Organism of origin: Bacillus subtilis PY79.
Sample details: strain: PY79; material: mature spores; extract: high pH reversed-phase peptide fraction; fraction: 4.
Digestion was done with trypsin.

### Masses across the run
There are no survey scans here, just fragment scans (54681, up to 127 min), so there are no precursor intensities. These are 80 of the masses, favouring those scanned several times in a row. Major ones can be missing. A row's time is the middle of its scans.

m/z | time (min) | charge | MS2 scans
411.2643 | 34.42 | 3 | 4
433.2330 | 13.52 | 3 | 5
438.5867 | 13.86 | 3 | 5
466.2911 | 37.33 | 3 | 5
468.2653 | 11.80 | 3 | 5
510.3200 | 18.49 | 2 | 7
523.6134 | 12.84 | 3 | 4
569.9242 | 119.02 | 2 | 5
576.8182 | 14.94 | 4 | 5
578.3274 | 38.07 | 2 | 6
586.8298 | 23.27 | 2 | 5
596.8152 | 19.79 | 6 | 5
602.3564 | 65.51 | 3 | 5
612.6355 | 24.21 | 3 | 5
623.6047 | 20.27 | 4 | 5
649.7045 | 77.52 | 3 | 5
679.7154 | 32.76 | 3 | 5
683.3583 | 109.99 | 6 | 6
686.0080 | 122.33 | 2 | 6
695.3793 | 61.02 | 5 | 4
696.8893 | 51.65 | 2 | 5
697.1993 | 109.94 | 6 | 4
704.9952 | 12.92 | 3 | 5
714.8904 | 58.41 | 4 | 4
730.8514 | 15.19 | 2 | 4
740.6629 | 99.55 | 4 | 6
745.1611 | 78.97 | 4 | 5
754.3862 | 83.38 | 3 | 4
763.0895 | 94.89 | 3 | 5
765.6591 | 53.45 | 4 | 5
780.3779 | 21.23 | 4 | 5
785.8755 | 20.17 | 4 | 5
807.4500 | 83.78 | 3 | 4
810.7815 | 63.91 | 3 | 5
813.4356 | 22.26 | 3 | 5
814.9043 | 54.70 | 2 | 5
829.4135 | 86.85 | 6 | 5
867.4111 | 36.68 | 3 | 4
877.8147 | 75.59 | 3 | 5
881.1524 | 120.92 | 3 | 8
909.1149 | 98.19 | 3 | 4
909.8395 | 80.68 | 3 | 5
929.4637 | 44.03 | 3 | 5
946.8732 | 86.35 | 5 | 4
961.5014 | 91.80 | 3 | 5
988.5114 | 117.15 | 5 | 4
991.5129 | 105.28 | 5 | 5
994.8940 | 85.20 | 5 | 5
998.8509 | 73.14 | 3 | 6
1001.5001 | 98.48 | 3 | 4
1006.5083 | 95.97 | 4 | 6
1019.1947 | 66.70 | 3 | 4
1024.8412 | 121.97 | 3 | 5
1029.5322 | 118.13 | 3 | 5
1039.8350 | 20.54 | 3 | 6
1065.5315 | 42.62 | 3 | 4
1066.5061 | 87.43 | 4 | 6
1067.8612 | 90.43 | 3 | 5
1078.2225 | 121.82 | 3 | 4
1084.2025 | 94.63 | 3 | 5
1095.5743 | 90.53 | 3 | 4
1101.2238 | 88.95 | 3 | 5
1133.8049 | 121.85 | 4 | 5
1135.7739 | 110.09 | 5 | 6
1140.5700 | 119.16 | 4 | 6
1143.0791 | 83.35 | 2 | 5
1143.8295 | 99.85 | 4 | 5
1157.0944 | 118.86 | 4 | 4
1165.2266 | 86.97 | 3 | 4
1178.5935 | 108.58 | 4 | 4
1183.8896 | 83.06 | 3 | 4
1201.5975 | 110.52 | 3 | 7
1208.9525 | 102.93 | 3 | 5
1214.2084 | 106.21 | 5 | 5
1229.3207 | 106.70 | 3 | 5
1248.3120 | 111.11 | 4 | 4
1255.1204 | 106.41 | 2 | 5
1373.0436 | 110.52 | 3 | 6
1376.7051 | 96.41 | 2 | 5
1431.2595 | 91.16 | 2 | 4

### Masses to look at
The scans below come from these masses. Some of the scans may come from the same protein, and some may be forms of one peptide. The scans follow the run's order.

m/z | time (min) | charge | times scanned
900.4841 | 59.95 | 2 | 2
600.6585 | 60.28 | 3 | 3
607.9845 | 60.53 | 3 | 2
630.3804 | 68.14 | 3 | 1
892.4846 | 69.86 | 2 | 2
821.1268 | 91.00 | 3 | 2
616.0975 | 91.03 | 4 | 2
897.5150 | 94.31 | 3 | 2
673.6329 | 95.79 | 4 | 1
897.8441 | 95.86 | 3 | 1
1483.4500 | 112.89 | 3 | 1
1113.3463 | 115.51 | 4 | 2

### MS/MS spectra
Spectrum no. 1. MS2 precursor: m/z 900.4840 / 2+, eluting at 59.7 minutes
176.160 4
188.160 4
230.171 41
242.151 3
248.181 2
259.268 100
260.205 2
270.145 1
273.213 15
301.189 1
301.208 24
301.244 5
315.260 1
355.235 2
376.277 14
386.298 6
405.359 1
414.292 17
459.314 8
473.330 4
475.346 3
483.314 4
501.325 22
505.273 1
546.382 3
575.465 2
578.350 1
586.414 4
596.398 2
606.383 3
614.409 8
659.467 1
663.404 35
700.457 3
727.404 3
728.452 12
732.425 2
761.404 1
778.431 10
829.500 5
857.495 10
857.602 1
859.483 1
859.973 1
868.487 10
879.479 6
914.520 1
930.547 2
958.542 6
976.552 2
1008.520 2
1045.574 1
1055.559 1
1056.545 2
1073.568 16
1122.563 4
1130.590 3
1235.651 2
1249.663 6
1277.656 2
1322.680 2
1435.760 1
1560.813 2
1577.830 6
Candidate: (tmt)-ALSLNETDGFM(ox)K(tmt) 99%
Source protein: Dihydrolipoyl dehydrogenase (pdhD, P21880)
Peak assignments: 230.171 -> cleaved tag | 273.213 -> a1 | 301.208 -> b1 | 376.277 -> y1 | 386.298 -> a2 | 414.292 -> b2 | 459.314 -> y2-CH4SO | 473.330 -> a3 | 483.314 -> b3-H2O | 501.325 -> b3 | 586.414 -> a4 | 596.398 -> b4-H2O | 606.383 -> y3-CH4SO | 614.409 -> b4 | 663.404 -> y4-CH4SO | 700.457 -> a5 | 727.404 -> y4 | 728.452 -> b5 | 778.431 -> y5-CH4SO | 829.500 -> a6 | 857.495 -> b6 | 868.487 -> precursor-CH4SO 2+ | 879.479 -> y6-CH4SO | 930.547 -> a7 | 958.542 -> b7 | 1008.520 -> y7-CH4SO | 1045.574 -> a8 | 1055.559 -> b8-H2O | 1056.545 -> b8-NH3 | 1073.568 -> b8 | 1122.563 -> y8-CH4SO | 1130.590 -> b9 | 1235.651 -> y9-CH4SO | 1249.663 -> a10 | 1277.656 -> b10 | 1322.680 -> y10-CH4SO | 1435.760 -> y11-CH4SO

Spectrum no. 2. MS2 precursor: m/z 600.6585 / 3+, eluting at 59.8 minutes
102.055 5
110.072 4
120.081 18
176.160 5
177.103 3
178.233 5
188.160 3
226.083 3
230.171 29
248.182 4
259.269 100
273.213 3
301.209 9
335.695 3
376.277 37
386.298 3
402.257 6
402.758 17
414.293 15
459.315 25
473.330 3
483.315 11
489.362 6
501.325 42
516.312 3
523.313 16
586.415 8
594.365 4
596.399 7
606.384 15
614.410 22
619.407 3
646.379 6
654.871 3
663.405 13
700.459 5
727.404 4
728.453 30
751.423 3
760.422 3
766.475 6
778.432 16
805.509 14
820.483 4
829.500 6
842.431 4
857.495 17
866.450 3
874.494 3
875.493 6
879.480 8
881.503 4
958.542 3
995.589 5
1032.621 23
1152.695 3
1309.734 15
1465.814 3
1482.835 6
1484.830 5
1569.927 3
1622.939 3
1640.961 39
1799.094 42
Same neutral mass as scan 1, at another charge and at about the same time. The peaks in common include that scan's b2, b3, b4, b5, b6, b7, y1 and y4.
Candidate: (tmt)-ALSLNETDGFM(ox)K(tmt) 99%
Source protein: Dihydrolipoyl dehydrogenase (pdhD, P21880)
Peak assignments: 102.055 -> immonium E | 120.081 -> immonium F | 230.171 -> cleaved tag | 273.213 -> a1 | 301.209 -> b1 | 335.695 -> y3 2+ | 376.277 -> y1 | 386.298 -> a2 | 414.293 -> b2 | 459.315 -> y2-CH4SO | 473.330 -> a3 | 483.315 -> b3-H2O | 501.325 -> b3 | 523.313 -> y2 | 586.415 -> a4 | 596.399 -> b4-H2O | 606.384 -> y3-CH4SO | 614.410 -> b4 | 663.405 -> y4-CH4SO | 700.459 -> a5 | 727.404 -> y4 | 728.453 -> b5 | 778.432 -> y5-CH4SO | 829.500 -> a6 | 842.431 -> y5 | 857.495 -> b6 | 879.480 -> y6-CH4SO | 958.542 -> b7

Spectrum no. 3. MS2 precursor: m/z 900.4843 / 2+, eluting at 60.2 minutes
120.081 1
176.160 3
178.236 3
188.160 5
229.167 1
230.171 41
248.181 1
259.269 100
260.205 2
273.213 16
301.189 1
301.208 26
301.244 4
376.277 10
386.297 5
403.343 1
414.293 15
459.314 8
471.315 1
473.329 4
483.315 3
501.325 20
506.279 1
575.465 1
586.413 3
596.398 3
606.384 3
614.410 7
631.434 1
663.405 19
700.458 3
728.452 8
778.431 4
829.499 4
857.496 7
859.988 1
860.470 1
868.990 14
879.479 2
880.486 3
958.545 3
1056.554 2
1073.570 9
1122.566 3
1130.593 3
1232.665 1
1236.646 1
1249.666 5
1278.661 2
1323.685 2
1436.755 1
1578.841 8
The same neutral mass as scan 2, in a different charge state and at about the same time. The peaks in common include that scan's b1, b2, b3, b4, b5, b6, b7 and y1.
Candidate: (tmt)-ALSLNETDGFM(ox)K(tmt) 99%
Source protein: Dihydrolipoyl dehydrogenase (pdhD, P21880)
Peak assignments: 120.081 -> immonium F | 230.171 -> cleaved tag | 273.213 -> a1 | 301.208 -> b1 | 376.277 -> y1 | 386.297 -> a2 | 414.293 -> b2 | 459.314 -> y2-CH4SO | 473.329 -> a3 | 483.315 -> b3-H2O | 501.325 -> b3 | 586.413 -> a4 | 596.398 -> b4-H2O | 606.384 -> y3-CH4SO | 614.410 -> b4 | 663.405 -> y4-CH4SO | 700.458 -> a5 | 728.452 -> b5 | 778.431 -> y5-CH4SO | 829.499 -> a6 | 857.496 -> b6 | 879.479 -> y6-CH4SO | 958.545 -> b7 | 1056.554 -> b8-NH3 | 1073.570 -> b8 | 1122.566 -> y8-CH4SO | 1130.593 -> b9

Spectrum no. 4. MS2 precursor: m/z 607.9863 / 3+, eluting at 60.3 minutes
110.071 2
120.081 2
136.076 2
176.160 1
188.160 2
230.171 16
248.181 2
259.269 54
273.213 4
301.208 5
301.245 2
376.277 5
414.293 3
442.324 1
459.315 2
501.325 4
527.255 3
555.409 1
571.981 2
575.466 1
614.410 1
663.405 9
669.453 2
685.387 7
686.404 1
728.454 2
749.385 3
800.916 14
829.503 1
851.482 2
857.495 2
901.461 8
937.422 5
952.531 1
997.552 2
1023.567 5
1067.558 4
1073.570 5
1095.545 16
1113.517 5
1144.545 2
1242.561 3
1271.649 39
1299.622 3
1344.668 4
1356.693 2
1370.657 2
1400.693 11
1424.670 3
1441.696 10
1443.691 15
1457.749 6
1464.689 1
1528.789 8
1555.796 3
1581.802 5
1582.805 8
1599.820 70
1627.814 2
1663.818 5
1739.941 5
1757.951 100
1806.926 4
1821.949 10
Candidate: no peptide assigned

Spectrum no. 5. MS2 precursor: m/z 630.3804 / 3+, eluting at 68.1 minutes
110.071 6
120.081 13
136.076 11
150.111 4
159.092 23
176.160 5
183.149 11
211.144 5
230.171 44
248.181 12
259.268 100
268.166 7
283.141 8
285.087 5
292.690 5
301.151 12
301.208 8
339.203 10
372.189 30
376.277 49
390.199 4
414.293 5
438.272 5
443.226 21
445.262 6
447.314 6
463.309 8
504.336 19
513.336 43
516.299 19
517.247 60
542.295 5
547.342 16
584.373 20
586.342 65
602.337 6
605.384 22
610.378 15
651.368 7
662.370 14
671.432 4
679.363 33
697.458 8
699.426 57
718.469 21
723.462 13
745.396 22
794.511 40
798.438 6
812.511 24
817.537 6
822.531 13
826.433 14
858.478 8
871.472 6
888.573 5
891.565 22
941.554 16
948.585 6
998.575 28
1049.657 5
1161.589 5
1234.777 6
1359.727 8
Candidate: (tmt)-AIGDIIEGPPLAHK(tmt) 99%
Source protein: Dihydrolipoyl dehydrogenase (pdhD, P21880)
Peak assignments: 110.071 -> immonium H | 230.171 -> cleaved tag | 292.690 -> y3 2+ | 301.208 -> b1 | 376.277 -> y1 | 414.293 -> b2 | 513.336 -> y2 | 584.373 -> y3 | 586.342 -> b4 | 671.432 -> a5 | 697.458 -> y4 | 699.426 -> b5 | 794.511 -> y5 | 812.511 -> b6 | 891.565 -> y6 | 941.554 -> b7 | 948.585 -> y7 | 998.575 -> b8

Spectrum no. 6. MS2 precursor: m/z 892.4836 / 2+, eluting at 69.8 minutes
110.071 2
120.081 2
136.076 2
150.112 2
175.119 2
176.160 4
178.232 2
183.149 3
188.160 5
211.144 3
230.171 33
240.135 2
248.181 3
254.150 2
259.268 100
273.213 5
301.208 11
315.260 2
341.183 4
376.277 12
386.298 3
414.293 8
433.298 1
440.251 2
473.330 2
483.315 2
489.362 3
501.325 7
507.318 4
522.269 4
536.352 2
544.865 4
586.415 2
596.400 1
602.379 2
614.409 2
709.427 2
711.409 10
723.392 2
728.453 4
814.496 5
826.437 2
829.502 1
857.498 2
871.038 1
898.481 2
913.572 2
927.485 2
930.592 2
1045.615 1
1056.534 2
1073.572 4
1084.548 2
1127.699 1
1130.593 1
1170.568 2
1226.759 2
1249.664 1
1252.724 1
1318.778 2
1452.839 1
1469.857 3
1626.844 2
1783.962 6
Against scan 1, this peptide measures about 16.00 Da lighter. Shared peaks include scan 1's b2, b3, b4, b5, b6, b8, b9 and y1. Moved by the same mass: scan 1's y4 to 711.409.
Candidate: (tmt)-ALSLNETDGFMK(tmt) 99%
Source protein: Dihydrolipoyl dehydrogenase (pdhD, P21880)
Peak assignments: 120.081 -> immonium F | 230.171 -> cleaved tag | 273.213 -> a1 | 301.208 -> b1 | 376.277 -> y1 | 386.298 -> a2 | 414.293 -> b2 | 473.330 -> a3 | 483.315 -> b3-H2O | 501.325 -> b3 | 507.318 -> y2 | 586.415 -> a4 | 596.400 -> b4-H2O | 614.409 -> b4 | 711.409 -> y4 | 728.453 -> b5 | 826.437 -> y5 | 829.502 -> a6 | 857.498 -> b6 | 927.485 -> y6 | 1056.534 -> y7 | 1073.572 -> b8 | 1130.593 -> b9 | 1170.568 -> y8 | 1783.962 -> precursor

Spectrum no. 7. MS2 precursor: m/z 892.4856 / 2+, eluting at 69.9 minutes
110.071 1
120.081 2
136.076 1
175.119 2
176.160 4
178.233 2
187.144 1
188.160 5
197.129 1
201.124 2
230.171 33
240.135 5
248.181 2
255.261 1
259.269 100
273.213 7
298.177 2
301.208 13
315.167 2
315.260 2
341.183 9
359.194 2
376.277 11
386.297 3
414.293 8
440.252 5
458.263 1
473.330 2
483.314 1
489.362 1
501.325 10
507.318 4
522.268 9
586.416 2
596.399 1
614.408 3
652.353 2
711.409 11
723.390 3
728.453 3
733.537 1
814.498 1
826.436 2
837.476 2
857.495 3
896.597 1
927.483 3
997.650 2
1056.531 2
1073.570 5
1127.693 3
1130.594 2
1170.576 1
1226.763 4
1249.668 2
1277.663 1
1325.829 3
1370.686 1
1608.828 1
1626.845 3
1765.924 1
Same precursor as scan 6 and at about the same time. Shared peaks include that scan's b9, y1, y2, y4, y5, y6, y7 and y8.
Candidate: (tmt)-ALSLNETDGFMK(tmt) 99%
Source protein: Dihydrolipoyl dehydrogenase (pdhD, P21880)
Peak assignments: 120.081 -> immonium F | 230.171 -> cleaved tag | 273.213 -> a1 | 301.208 -> b1 | 315.167 -> internal SLN | 376.277 -> y1 | 386.297 -> a2 | 414.293 -> b2 | 473.330 -> a3 | 483.314 -> b3-H2O | 501.325 -> b3 | 507.318 -> y2 | 586.416 -> a4 | 596.399 -> b4-H2O | 614.408 -> b4 | 711.409 -> y4 | 728.453 -> b5 | 826.436 -> y5 | 857.495 -> b6 | 927.483 -> y6 | 1056.531 -> y7 | 1073.570 -> b8 | 1130.594 -> b9 | 1170.576 -> y8 | 1249.668 -> a10 | 1277.663 -> b10 | 1370.686 -> y10

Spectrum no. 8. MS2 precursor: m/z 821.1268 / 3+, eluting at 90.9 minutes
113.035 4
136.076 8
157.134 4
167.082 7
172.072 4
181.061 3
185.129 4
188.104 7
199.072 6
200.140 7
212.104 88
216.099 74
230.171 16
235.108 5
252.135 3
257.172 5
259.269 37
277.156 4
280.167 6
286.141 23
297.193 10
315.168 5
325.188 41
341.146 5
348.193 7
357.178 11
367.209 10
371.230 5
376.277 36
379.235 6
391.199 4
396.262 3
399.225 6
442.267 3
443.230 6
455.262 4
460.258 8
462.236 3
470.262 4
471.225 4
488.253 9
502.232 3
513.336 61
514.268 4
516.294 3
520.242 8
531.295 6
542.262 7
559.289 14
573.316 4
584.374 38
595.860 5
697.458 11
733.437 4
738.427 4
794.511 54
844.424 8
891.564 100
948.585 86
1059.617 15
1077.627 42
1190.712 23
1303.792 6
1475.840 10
Against scan 5, the neutral mass is about 572.24 Da heavier. Shared peaks include scan 5's y1, y2, y3, y4, y5, y6 and y7.
Candidate: TNVPNIYAIGDIIEGPPLAHK(tmt) 99%
Source protein: Dihydrolipoyl dehydrogenase (pdhD, P21880)
Peak assignments: 136.076 -> immonium Y | 157.134 -> internal AI-CO | 185.129 -> internal AI | 188.104 -> a2 | 199.072 -> b2-NH3 | 212.104 -> internal PN | 216.099 -> b2 | 230.171 -> cleaved tag | 235.108 -> internal YA | 252.135 -> internal GPP | 257.172 -> y2 2+ | 277.156 -> internal IY | 286.141 -> internal IGD | 315.168 -> b3 | 325.188 -> internal PNI | 348.193 -> internal IYA | 357.178 -> internal AIGD | 376.277 -> y1 | 379.235 -> internal PPLA | 391.199 -> internal NIY | 399.225 -> internal IGDI | 462.236 -> internal NIYA | 488.253 -> internal PNIY | 513.336 -> y2 | 516.294 -> internal PPLAH | 559.289 -> internal PNIYA | 584.374 -> y3 | 595.860 -> y9 2+ | 697.458 -> y4 | 738.427 -> y12 2+ | 794.511 -> y5 | 891.564 -> y6 | 948.585 -> y7 | 1059.617 -> y8-H2O | 1077.627 -> y8 | 1190.712 -> y9 | 1303.792 -> y10 | 1475.840 -> y12

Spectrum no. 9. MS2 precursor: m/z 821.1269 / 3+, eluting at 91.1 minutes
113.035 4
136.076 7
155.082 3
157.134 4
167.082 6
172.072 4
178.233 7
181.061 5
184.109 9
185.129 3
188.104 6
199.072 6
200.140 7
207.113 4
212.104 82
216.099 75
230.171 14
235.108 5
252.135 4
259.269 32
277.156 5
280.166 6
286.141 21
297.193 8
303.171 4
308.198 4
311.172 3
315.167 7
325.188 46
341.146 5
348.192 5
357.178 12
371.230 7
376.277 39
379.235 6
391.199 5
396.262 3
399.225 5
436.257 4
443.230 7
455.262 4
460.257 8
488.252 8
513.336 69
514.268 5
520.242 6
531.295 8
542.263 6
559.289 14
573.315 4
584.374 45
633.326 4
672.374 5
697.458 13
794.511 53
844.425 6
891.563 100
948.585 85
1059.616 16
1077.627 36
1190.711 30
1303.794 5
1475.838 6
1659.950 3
The same precursor as scan 8 and at about the same time. The peaks in common include scan 8's y4, y5, y6, y7, y8, y9, y10 and y12.
Candidate: TNVPNIYAIGDIIEGPPLAHK(tmt) 99%
Source protein: Dihydrolipoyl dehydrogenase (pdhD, P21880)
Peak assignments: 136.076 -> immonium Y | 155.082 -> internal GP | 157.134 -> internal AI-CO | 184.109 -> internal PN-CO | 185.129 -> internal AI | 188.104 -> a2 | 199.072 -> b2-NH3 | 207.113 -> internal YA-CO | 212.104 -> internal PN | 216.099 -> b2 | 230.171 -> cleaved tag | 235.108 -> internal YA | 252.135 -> internal GPP | 277.156 -> internal IY | 286.141 -> internal IGD | 308.198 -> internal PPL | 311.172 -> internal NVP | 315.167 -> b3 | 325.188 -> internal PNI | 348.192 -> internal IYA | 357.178 -> internal AIGD | 376.277 -> y1 | 379.235 -> internal PPLA | 391.199 -> internal NIY | 399.225 -> internal IGDI | 488.252 -> internal PNIY | 513.336 -> y2 | 559.289 -> internal PNIYA | 584.374 -> y3 | 672.374 -> internal PNIYAI | 697.458 -> y4 | 794.511 -> y5 | 891.563 -> y6 | 948.585 -> y7 | 1059.616 -> y8-H2O | 1077.627 -> y8 | 1190.711 -> y9 | 1303.794 -> y10 | 1475.838 -> y12

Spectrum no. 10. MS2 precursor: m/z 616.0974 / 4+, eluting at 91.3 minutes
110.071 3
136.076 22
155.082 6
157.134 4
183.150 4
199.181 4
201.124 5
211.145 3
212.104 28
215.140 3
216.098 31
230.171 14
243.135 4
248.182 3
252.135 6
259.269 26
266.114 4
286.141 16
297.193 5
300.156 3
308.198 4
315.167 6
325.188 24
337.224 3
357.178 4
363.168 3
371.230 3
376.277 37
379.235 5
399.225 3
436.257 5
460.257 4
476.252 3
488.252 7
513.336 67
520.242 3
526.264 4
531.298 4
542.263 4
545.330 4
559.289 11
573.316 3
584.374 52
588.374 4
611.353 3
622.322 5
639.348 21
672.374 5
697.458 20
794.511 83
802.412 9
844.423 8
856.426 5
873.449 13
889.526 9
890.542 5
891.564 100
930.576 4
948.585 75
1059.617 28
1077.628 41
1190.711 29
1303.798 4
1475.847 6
The same neutral mass as scan 9, in a different charge state and at about the same time. Shared peaks include scan 9's y4, y5, y6, y7, y8, y9, y10 and y12.
Candidate: TNVPNIYAIGDIIEGPPLAHK(tmt) 99%
Source protein: Dihydrolipoyl dehydrogenase (pdhD, P21880)
Peak assignments: 110.071 -> immonium H | 136.076 -> immonium Y | 155.082 -> internal GP | 183.150 -> internal PL-CO | 211.145 -> internal PL | 212.104 -> internal PN | 215.140 -> internal IE-CO | 216.098 -> b2 | 230.171 -> cleaved tag | 243.135 -> internal IE | 252.135 -> internal GPP | 286.141 -> internal IGD | 300.156 -> internal IEG | 308.198 -> internal PPL | 315.167 -> b3 | 325.188 -> internal PNI | 357.178 -> internal AIGD | 376.277 -> y1 | 379.235 -> internal PPLA | 399.225 -> internal IGDI | 488.252 -> internal PNIY | 513.336 -> y2 | 526.264 -> b5 | 559.289 -> internal PNIYA | 584.374 -> y3 | 611.353 -> a6 | 622.322 -> b6-NH3 | 639.348 -> b6 | 672.374 -> internal PNIYAI | 697.458 -> y4 | 794.511 -> y5 | 802.412 -> b7 | 856.426 -> b8-NH3 | 873.449 -> b8 | 891.564 -> y6 | 948.585 -> y7 | 1059.617 -> y8-H2O | 1077.628 -> y8 | 1190.711 -> y9 | 1303.798 -> y10 | 1475.847 -> y12

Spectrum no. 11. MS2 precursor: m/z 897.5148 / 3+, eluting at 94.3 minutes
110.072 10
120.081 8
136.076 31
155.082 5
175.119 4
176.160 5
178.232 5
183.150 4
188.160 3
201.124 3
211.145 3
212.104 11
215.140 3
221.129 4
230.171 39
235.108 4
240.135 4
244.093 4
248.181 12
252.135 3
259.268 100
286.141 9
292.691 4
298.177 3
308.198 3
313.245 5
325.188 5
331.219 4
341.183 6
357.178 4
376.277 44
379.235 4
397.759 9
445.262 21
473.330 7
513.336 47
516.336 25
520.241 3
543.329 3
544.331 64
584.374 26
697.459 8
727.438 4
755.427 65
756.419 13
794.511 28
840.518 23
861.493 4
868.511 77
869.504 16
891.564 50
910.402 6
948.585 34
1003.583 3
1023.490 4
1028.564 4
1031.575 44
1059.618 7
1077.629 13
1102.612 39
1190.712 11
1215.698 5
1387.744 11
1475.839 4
Against scan 10, this peptide measures about 229.16 Da heavier. The peaks in common include that scan's y3, y4, y5, y6, y7, y8, y9 and y12. Moved by the same mass: that scan's b2 to 445.262, b3 to 544.331, b5 to 755.427, b6 to 868.511, b7 to 1031.575.
Candidate: (tmt)-TNVPNIYAIGDIIEGPPLAHK(tmt) 99%
Source protein: Dihydrolipoyl dehydrogenase (pdhD, P21880)
Peak assignments: 110.072 -> immonium H | 136.076 -> immonium Y | 155.082 -> internal GP | 183.150 -> internal PL-CO | 211.145 -> internal PL | 212.104 -> internal PN | 230.171 -> cleaved tag | 235.108 -> internal YA | 252.135 -> internal GPP | 286.141 -> internal IGD | 292.691 -> y3 2+ | 308.198 -> internal PPL | 325.188 -> internal PNI | 331.219 -> b1 | 357.178 -> internal AIGD | 376.277 -> y1 | 379.235 -> internal PPLA | 397.759 -> y5 2+ | 445.262 -> b2 | 513.336 -> y2 | 516.336 -> a3 | 544.331 -> b3 | 584.374 -> y3 | 697.459 -> y4 | 755.427 -> b5 | 794.511 -> y5 | 840.518 -> a6 | 868.511 -> b6 | 891.564 -> y6 | 948.585 -> y7 | 1003.583 -> a7 | 1031.575 -> b7 | 1059.618 -> y8-H2O | 1077.629 -> y8 | 1102.612 -> b8 | 1190.712 -> y9 | 1215.698 -> b9 | 1387.744 -> b11 | 1475.839 -> y12

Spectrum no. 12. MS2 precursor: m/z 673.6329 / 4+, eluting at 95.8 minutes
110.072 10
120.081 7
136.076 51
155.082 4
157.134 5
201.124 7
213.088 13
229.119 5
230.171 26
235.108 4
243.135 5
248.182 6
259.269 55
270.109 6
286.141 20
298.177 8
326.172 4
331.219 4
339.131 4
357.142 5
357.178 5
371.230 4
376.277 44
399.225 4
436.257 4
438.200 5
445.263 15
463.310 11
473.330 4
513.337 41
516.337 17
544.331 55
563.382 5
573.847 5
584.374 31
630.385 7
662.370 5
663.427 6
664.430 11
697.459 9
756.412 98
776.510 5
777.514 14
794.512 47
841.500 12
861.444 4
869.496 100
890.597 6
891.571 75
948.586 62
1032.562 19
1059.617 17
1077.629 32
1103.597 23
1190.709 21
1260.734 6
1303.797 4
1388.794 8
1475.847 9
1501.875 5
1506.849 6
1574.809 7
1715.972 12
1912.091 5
Relative to scan 11, this peptide measures about 0.98 Da heavier. Recurring here: scan 11's y3, y4, y5, y6, y7, y8, y9 and y12. Shifted by that mass: scan 11's b5 to 756.412, b6 to 869.496, b7 to 1032.562, b8 to 1103.597.
Candidate: (tmt)-TNVPN(deam)IYAIGDIIEGPPLAHK(tmt) 98%
Source protein: Dihydrolipoyl dehydrogenase (pdhD, P21880)
Peak assignments: 110.072 -> immonium H | 136.076 -> immonium Y | 155.082 -> internal GP | 201.124 -> internal N(deam)I-CO | 213.088 -> internal PN(deam) | 229.119 -> internal N(deam)I | 230.171 -> cleaved tag | 235.108 -> internal YA | 243.135 -> internal IE | 286.141 -> internal IGD | 326.172 -> internal PN(deam)I | 331.219 -> b1 | 357.178 -> internal AIGD | 376.277 -> y1 | 399.225 -> internal IGDI | 445.263 -> b2 | 513.337 -> y2 | 516.337 -> a3 | 544.331 -> b3 | 584.374 -> y3 | 697.459 -> y4 | 756.412 -> b5 | 794.512 -> y5 | 841.500 -> a6 | 869.496 -> b6 | 891.571 -> y6 | 948.586 -> y7 | 1032.562 -> b7 | 1059.617 -> y8-H2O | 1077.629 -> y8 | 1103.597 -> b8 | 1190.709 -> y9 | 1303.797 -> y10 | 1475.847 -> y12

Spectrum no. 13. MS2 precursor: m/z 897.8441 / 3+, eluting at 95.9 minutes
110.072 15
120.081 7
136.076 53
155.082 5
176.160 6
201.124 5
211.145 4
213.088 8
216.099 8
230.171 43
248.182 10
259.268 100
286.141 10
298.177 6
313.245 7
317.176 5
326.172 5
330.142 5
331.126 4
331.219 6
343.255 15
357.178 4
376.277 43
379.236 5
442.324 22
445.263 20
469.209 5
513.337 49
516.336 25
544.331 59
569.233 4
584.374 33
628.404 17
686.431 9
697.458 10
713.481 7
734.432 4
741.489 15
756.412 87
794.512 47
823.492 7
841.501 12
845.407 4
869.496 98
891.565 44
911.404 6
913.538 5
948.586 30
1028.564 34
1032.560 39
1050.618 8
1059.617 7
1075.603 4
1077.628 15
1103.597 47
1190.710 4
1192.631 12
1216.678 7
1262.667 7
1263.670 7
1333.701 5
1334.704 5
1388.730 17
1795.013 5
The same neutral mass as scan 12, at another charge and at about the same time. The peaks in common include that scan's y2, y3, y4, y5, y6, y7, y8 and y9.
Candidate: (tmt)-TNVPN(deam)IYAIGDIIEGPPLAHK(tmt) 98%
Source protein: Dihydrolipoyl dehydrogenase (pdhD, P21880)
Peak assignments: 110.072 -> immonium H | 136.076 -> immonium Y | 155.082 -> internal GP | 211.145 -> internal PL | 213.088 -> internal PN(deam) | 230.171 -> cleaved tag | 286.141 -> internal IGD | 326.172 -> internal PN(deam)I | 331.219 -> b1 | 357.178 -> internal AIGD | 376.277 -> y1 | 379.236 -> internal PPLA | 445.263 -> b2 | 513.337 -> y2 | 516.336 -> a3 | 544.331 -> b3 | 584.374 -> y3 | 697.458 -> y4 | 756.412 -> b5 | 794.512 -> y5 | 841.501 -> a6 | 869.496 -> b6 | 891.565 -> y6 | 948.586 -> y7 | 1032.560 -> b7 | 1059.617 -> y8-H2O | 1075.603 -> a8 | 1077.628 -> y8 | 1103.597 -> b8 | 1190.710 -> y9 | 1216.678 -> b9 | 1388.730 -> b11

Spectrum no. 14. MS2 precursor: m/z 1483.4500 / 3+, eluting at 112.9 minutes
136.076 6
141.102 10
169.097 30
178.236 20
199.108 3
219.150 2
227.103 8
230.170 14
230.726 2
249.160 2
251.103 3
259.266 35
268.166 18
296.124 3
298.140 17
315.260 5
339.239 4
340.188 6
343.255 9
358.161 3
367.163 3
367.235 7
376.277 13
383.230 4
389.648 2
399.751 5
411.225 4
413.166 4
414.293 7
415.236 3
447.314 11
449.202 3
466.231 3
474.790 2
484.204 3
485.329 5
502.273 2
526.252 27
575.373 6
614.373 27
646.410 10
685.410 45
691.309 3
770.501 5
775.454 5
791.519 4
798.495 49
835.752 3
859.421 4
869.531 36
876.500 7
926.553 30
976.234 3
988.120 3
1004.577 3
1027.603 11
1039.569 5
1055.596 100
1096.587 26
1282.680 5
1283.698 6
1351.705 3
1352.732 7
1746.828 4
Candidate: (tmt)-IAAEAIAGEPAEIDYLGIPAVVFSEPELASVGYTEAQAK(tmt) 99%
Source protein: Dihydrolipoyl dehydrogenase (pdhD, P21880)
Peak assignments: 136.076 -> immonium Y | 141.102 -> internal PA-CO | 169.097 -> internal PA | 199.108 -> internal EP-CO | 227.103 -> internal EP | 230.170 -> cleaved tag | 268.166 -> internal GIP | 298.140 -> internal EPA | 315.260 -> a1 | 340.188 -> internal PEL | 343.255 -> b1 | 358.161 -> internal EID | 367.235 -> internal PAVV | 376.277 -> y1 | 411.225 -> internal PAEI | 414.293 -> b2 | 447.314 -> y2 | 449.202 -> internal DYLG | 485.329 -> b3 | 526.252 -> internal PAEID | 575.373 -> y3 | 614.373 -> b4 | 646.410 -> y4 | 685.410 -> b5 | 770.501 -> a6 | 775.454 -> y5 | 798.495 -> b6 | 869.531 -> b7 | 876.500 -> y6 | 926.553 -> b8 | 1027.603 -> a9 | 1039.569 -> y7 | 1055.596 -> b9 | 1096.587 -> y8 | 1282.680 -> y10 | 1352.732 -> b12

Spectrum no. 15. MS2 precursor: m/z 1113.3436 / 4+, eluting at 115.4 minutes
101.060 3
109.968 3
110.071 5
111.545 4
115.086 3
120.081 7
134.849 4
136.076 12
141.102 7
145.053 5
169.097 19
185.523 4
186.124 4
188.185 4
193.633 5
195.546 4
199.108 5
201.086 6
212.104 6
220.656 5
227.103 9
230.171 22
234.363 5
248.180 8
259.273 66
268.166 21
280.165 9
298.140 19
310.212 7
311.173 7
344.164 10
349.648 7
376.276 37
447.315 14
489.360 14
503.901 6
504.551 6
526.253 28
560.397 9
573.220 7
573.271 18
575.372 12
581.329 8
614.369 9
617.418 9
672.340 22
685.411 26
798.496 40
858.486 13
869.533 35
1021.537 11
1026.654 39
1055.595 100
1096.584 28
Candidate: (tmt)-IAAEAIAGEPAEIDYLGIPAVVFSEPELASVGYTEAQAK(tmt) selected as M+2 60%
Source protein: Dihydrolipoyl dehydrogenase (pdhD, P21880), if the peptide is right
Peak assignments: 120.081 -> immonium F | 136.076 -> immonium Y | 141.102 -> internal PA-CO | 169.097 -> internal PA | 199.108 -> internal EP-CO | 201.086 -> internal AE | 227.103 -> internal EP | 230.171 -> cleaved tag | 268.166 -> internal GIP | 298.140 -> internal EPA | 376.276 -> y1 | 447.315 -> y2 | 526.253 -> internal PAEID | 575.372 -> y3 | 614.369 -> b4 | 685.411 -> b5 | 798.496 -> b6 | 858.486 -> y6-H2O | 869.533 -> b7 | 1021.537 -> y7-H2O | 1055.595 -> b9 | 1096.584 -> y8

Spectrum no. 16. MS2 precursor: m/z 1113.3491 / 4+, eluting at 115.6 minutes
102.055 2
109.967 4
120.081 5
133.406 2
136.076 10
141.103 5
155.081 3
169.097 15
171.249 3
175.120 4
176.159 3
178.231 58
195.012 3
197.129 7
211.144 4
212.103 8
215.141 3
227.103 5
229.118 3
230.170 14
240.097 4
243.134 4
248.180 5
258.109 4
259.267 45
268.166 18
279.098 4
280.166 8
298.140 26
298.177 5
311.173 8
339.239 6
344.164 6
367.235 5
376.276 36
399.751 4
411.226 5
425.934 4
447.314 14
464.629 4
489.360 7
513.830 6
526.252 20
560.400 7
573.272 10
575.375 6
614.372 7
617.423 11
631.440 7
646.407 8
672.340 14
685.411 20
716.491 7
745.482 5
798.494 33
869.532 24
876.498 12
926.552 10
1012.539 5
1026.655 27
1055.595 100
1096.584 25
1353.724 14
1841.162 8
Candidate: (tmt)-IAAEAIAGEPAEIDYLGIPAVVFSEPELASVGYTEAQAK(tmt) selected as M+2 90%
Source protein: Dihydrolipoyl dehydrogenase (pdhD, P21880)
Peak assignments: 102.055 -> immonium E | 120.081 -> immonium F | 136.076 -> immonium Y | 141.103 -> internal PA-CO | 169.097 -> internal PA | 211.144 -> internal IP | 215.141 -> internal EI-CO | 227.103 -> internal EP | 229.118 -> internal ID | 230.170 -> cleaved tag | 240.097 -> internal AGE-H2O | 243.134 -> internal EI | 258.109 -> internal AGE | 268.166 -> internal GIP | 279.098 -> internal DY | 298.140 -> internal EPA | 367.235 -> internal PAVV | 376.276 -> y1 | 411.226 -> internal PAEI | 447.314 -> y2 | 526.252 -> internal PAEID | 575.375 -> y3 | 614.372 -> b4 | 646.407 -> y4 | 685.411 -> b5 | 798.494 -> b6 | 869.532 -> b7 | 876.498 -> y6 | 926.552 -> b8 | 1055.595 -> b9 | 1096.584 -> y8 | 1353.724 -> y11

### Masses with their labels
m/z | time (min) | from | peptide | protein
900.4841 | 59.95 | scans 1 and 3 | (tmt)-ALSLNETDGFM(ox)K(tmt) | pdhD
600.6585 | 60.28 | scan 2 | (tmt)-ALSLNETDGFM(ox)K(tmt) | pdhD
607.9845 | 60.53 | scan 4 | unknown | -
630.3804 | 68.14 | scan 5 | (tmt)-AIGDIIEGPPLAHK(tmt) | pdhD
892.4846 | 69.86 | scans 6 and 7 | (tmt)-ALSLNETDGFMK(tmt) | pdhD
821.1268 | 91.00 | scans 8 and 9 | TNVPNIYAIGDIIEGPPLAHK(tmt) | pdhD
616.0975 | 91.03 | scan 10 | TNVPNIYAIGDIIEGPPLAHK(tmt) | pdhD
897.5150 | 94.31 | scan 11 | (tmt)-TNVPNIYAIGDIIEGPPLAHK(tmt) | pdhD
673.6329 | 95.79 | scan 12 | (tmt)-TNVPN(deam)IYAIGDIIEGPPLAHK(tmt) | pdhD
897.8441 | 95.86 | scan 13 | (tmt)-TNVPN(deam)IYAIGDIIEGPPLAHK(tmt) | pdhD
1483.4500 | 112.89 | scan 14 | (tmt)-IAAEAIAGEPAEIDYLGIPAVVFSEPELASVGYTEAQAK(tmt) | pdhD
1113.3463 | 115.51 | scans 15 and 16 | (tmt)-IAAEAIAGEPAEIDYLGIPAVVFSEPELASVGYTEAQAK(tmt) selected as M+2 | pdhD

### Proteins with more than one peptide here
- Scans 1, 2, 3, 5, 6, 7, 8, 9, 10, 11, 12, 13, 14 and 16: 4 peptides of Dihydrolipoyl dehydrogenase (pdhD, P21880). These scans cover residues 305-325, 332-370 and 389-400 of its 470 residues. Scan 15 may belong here too.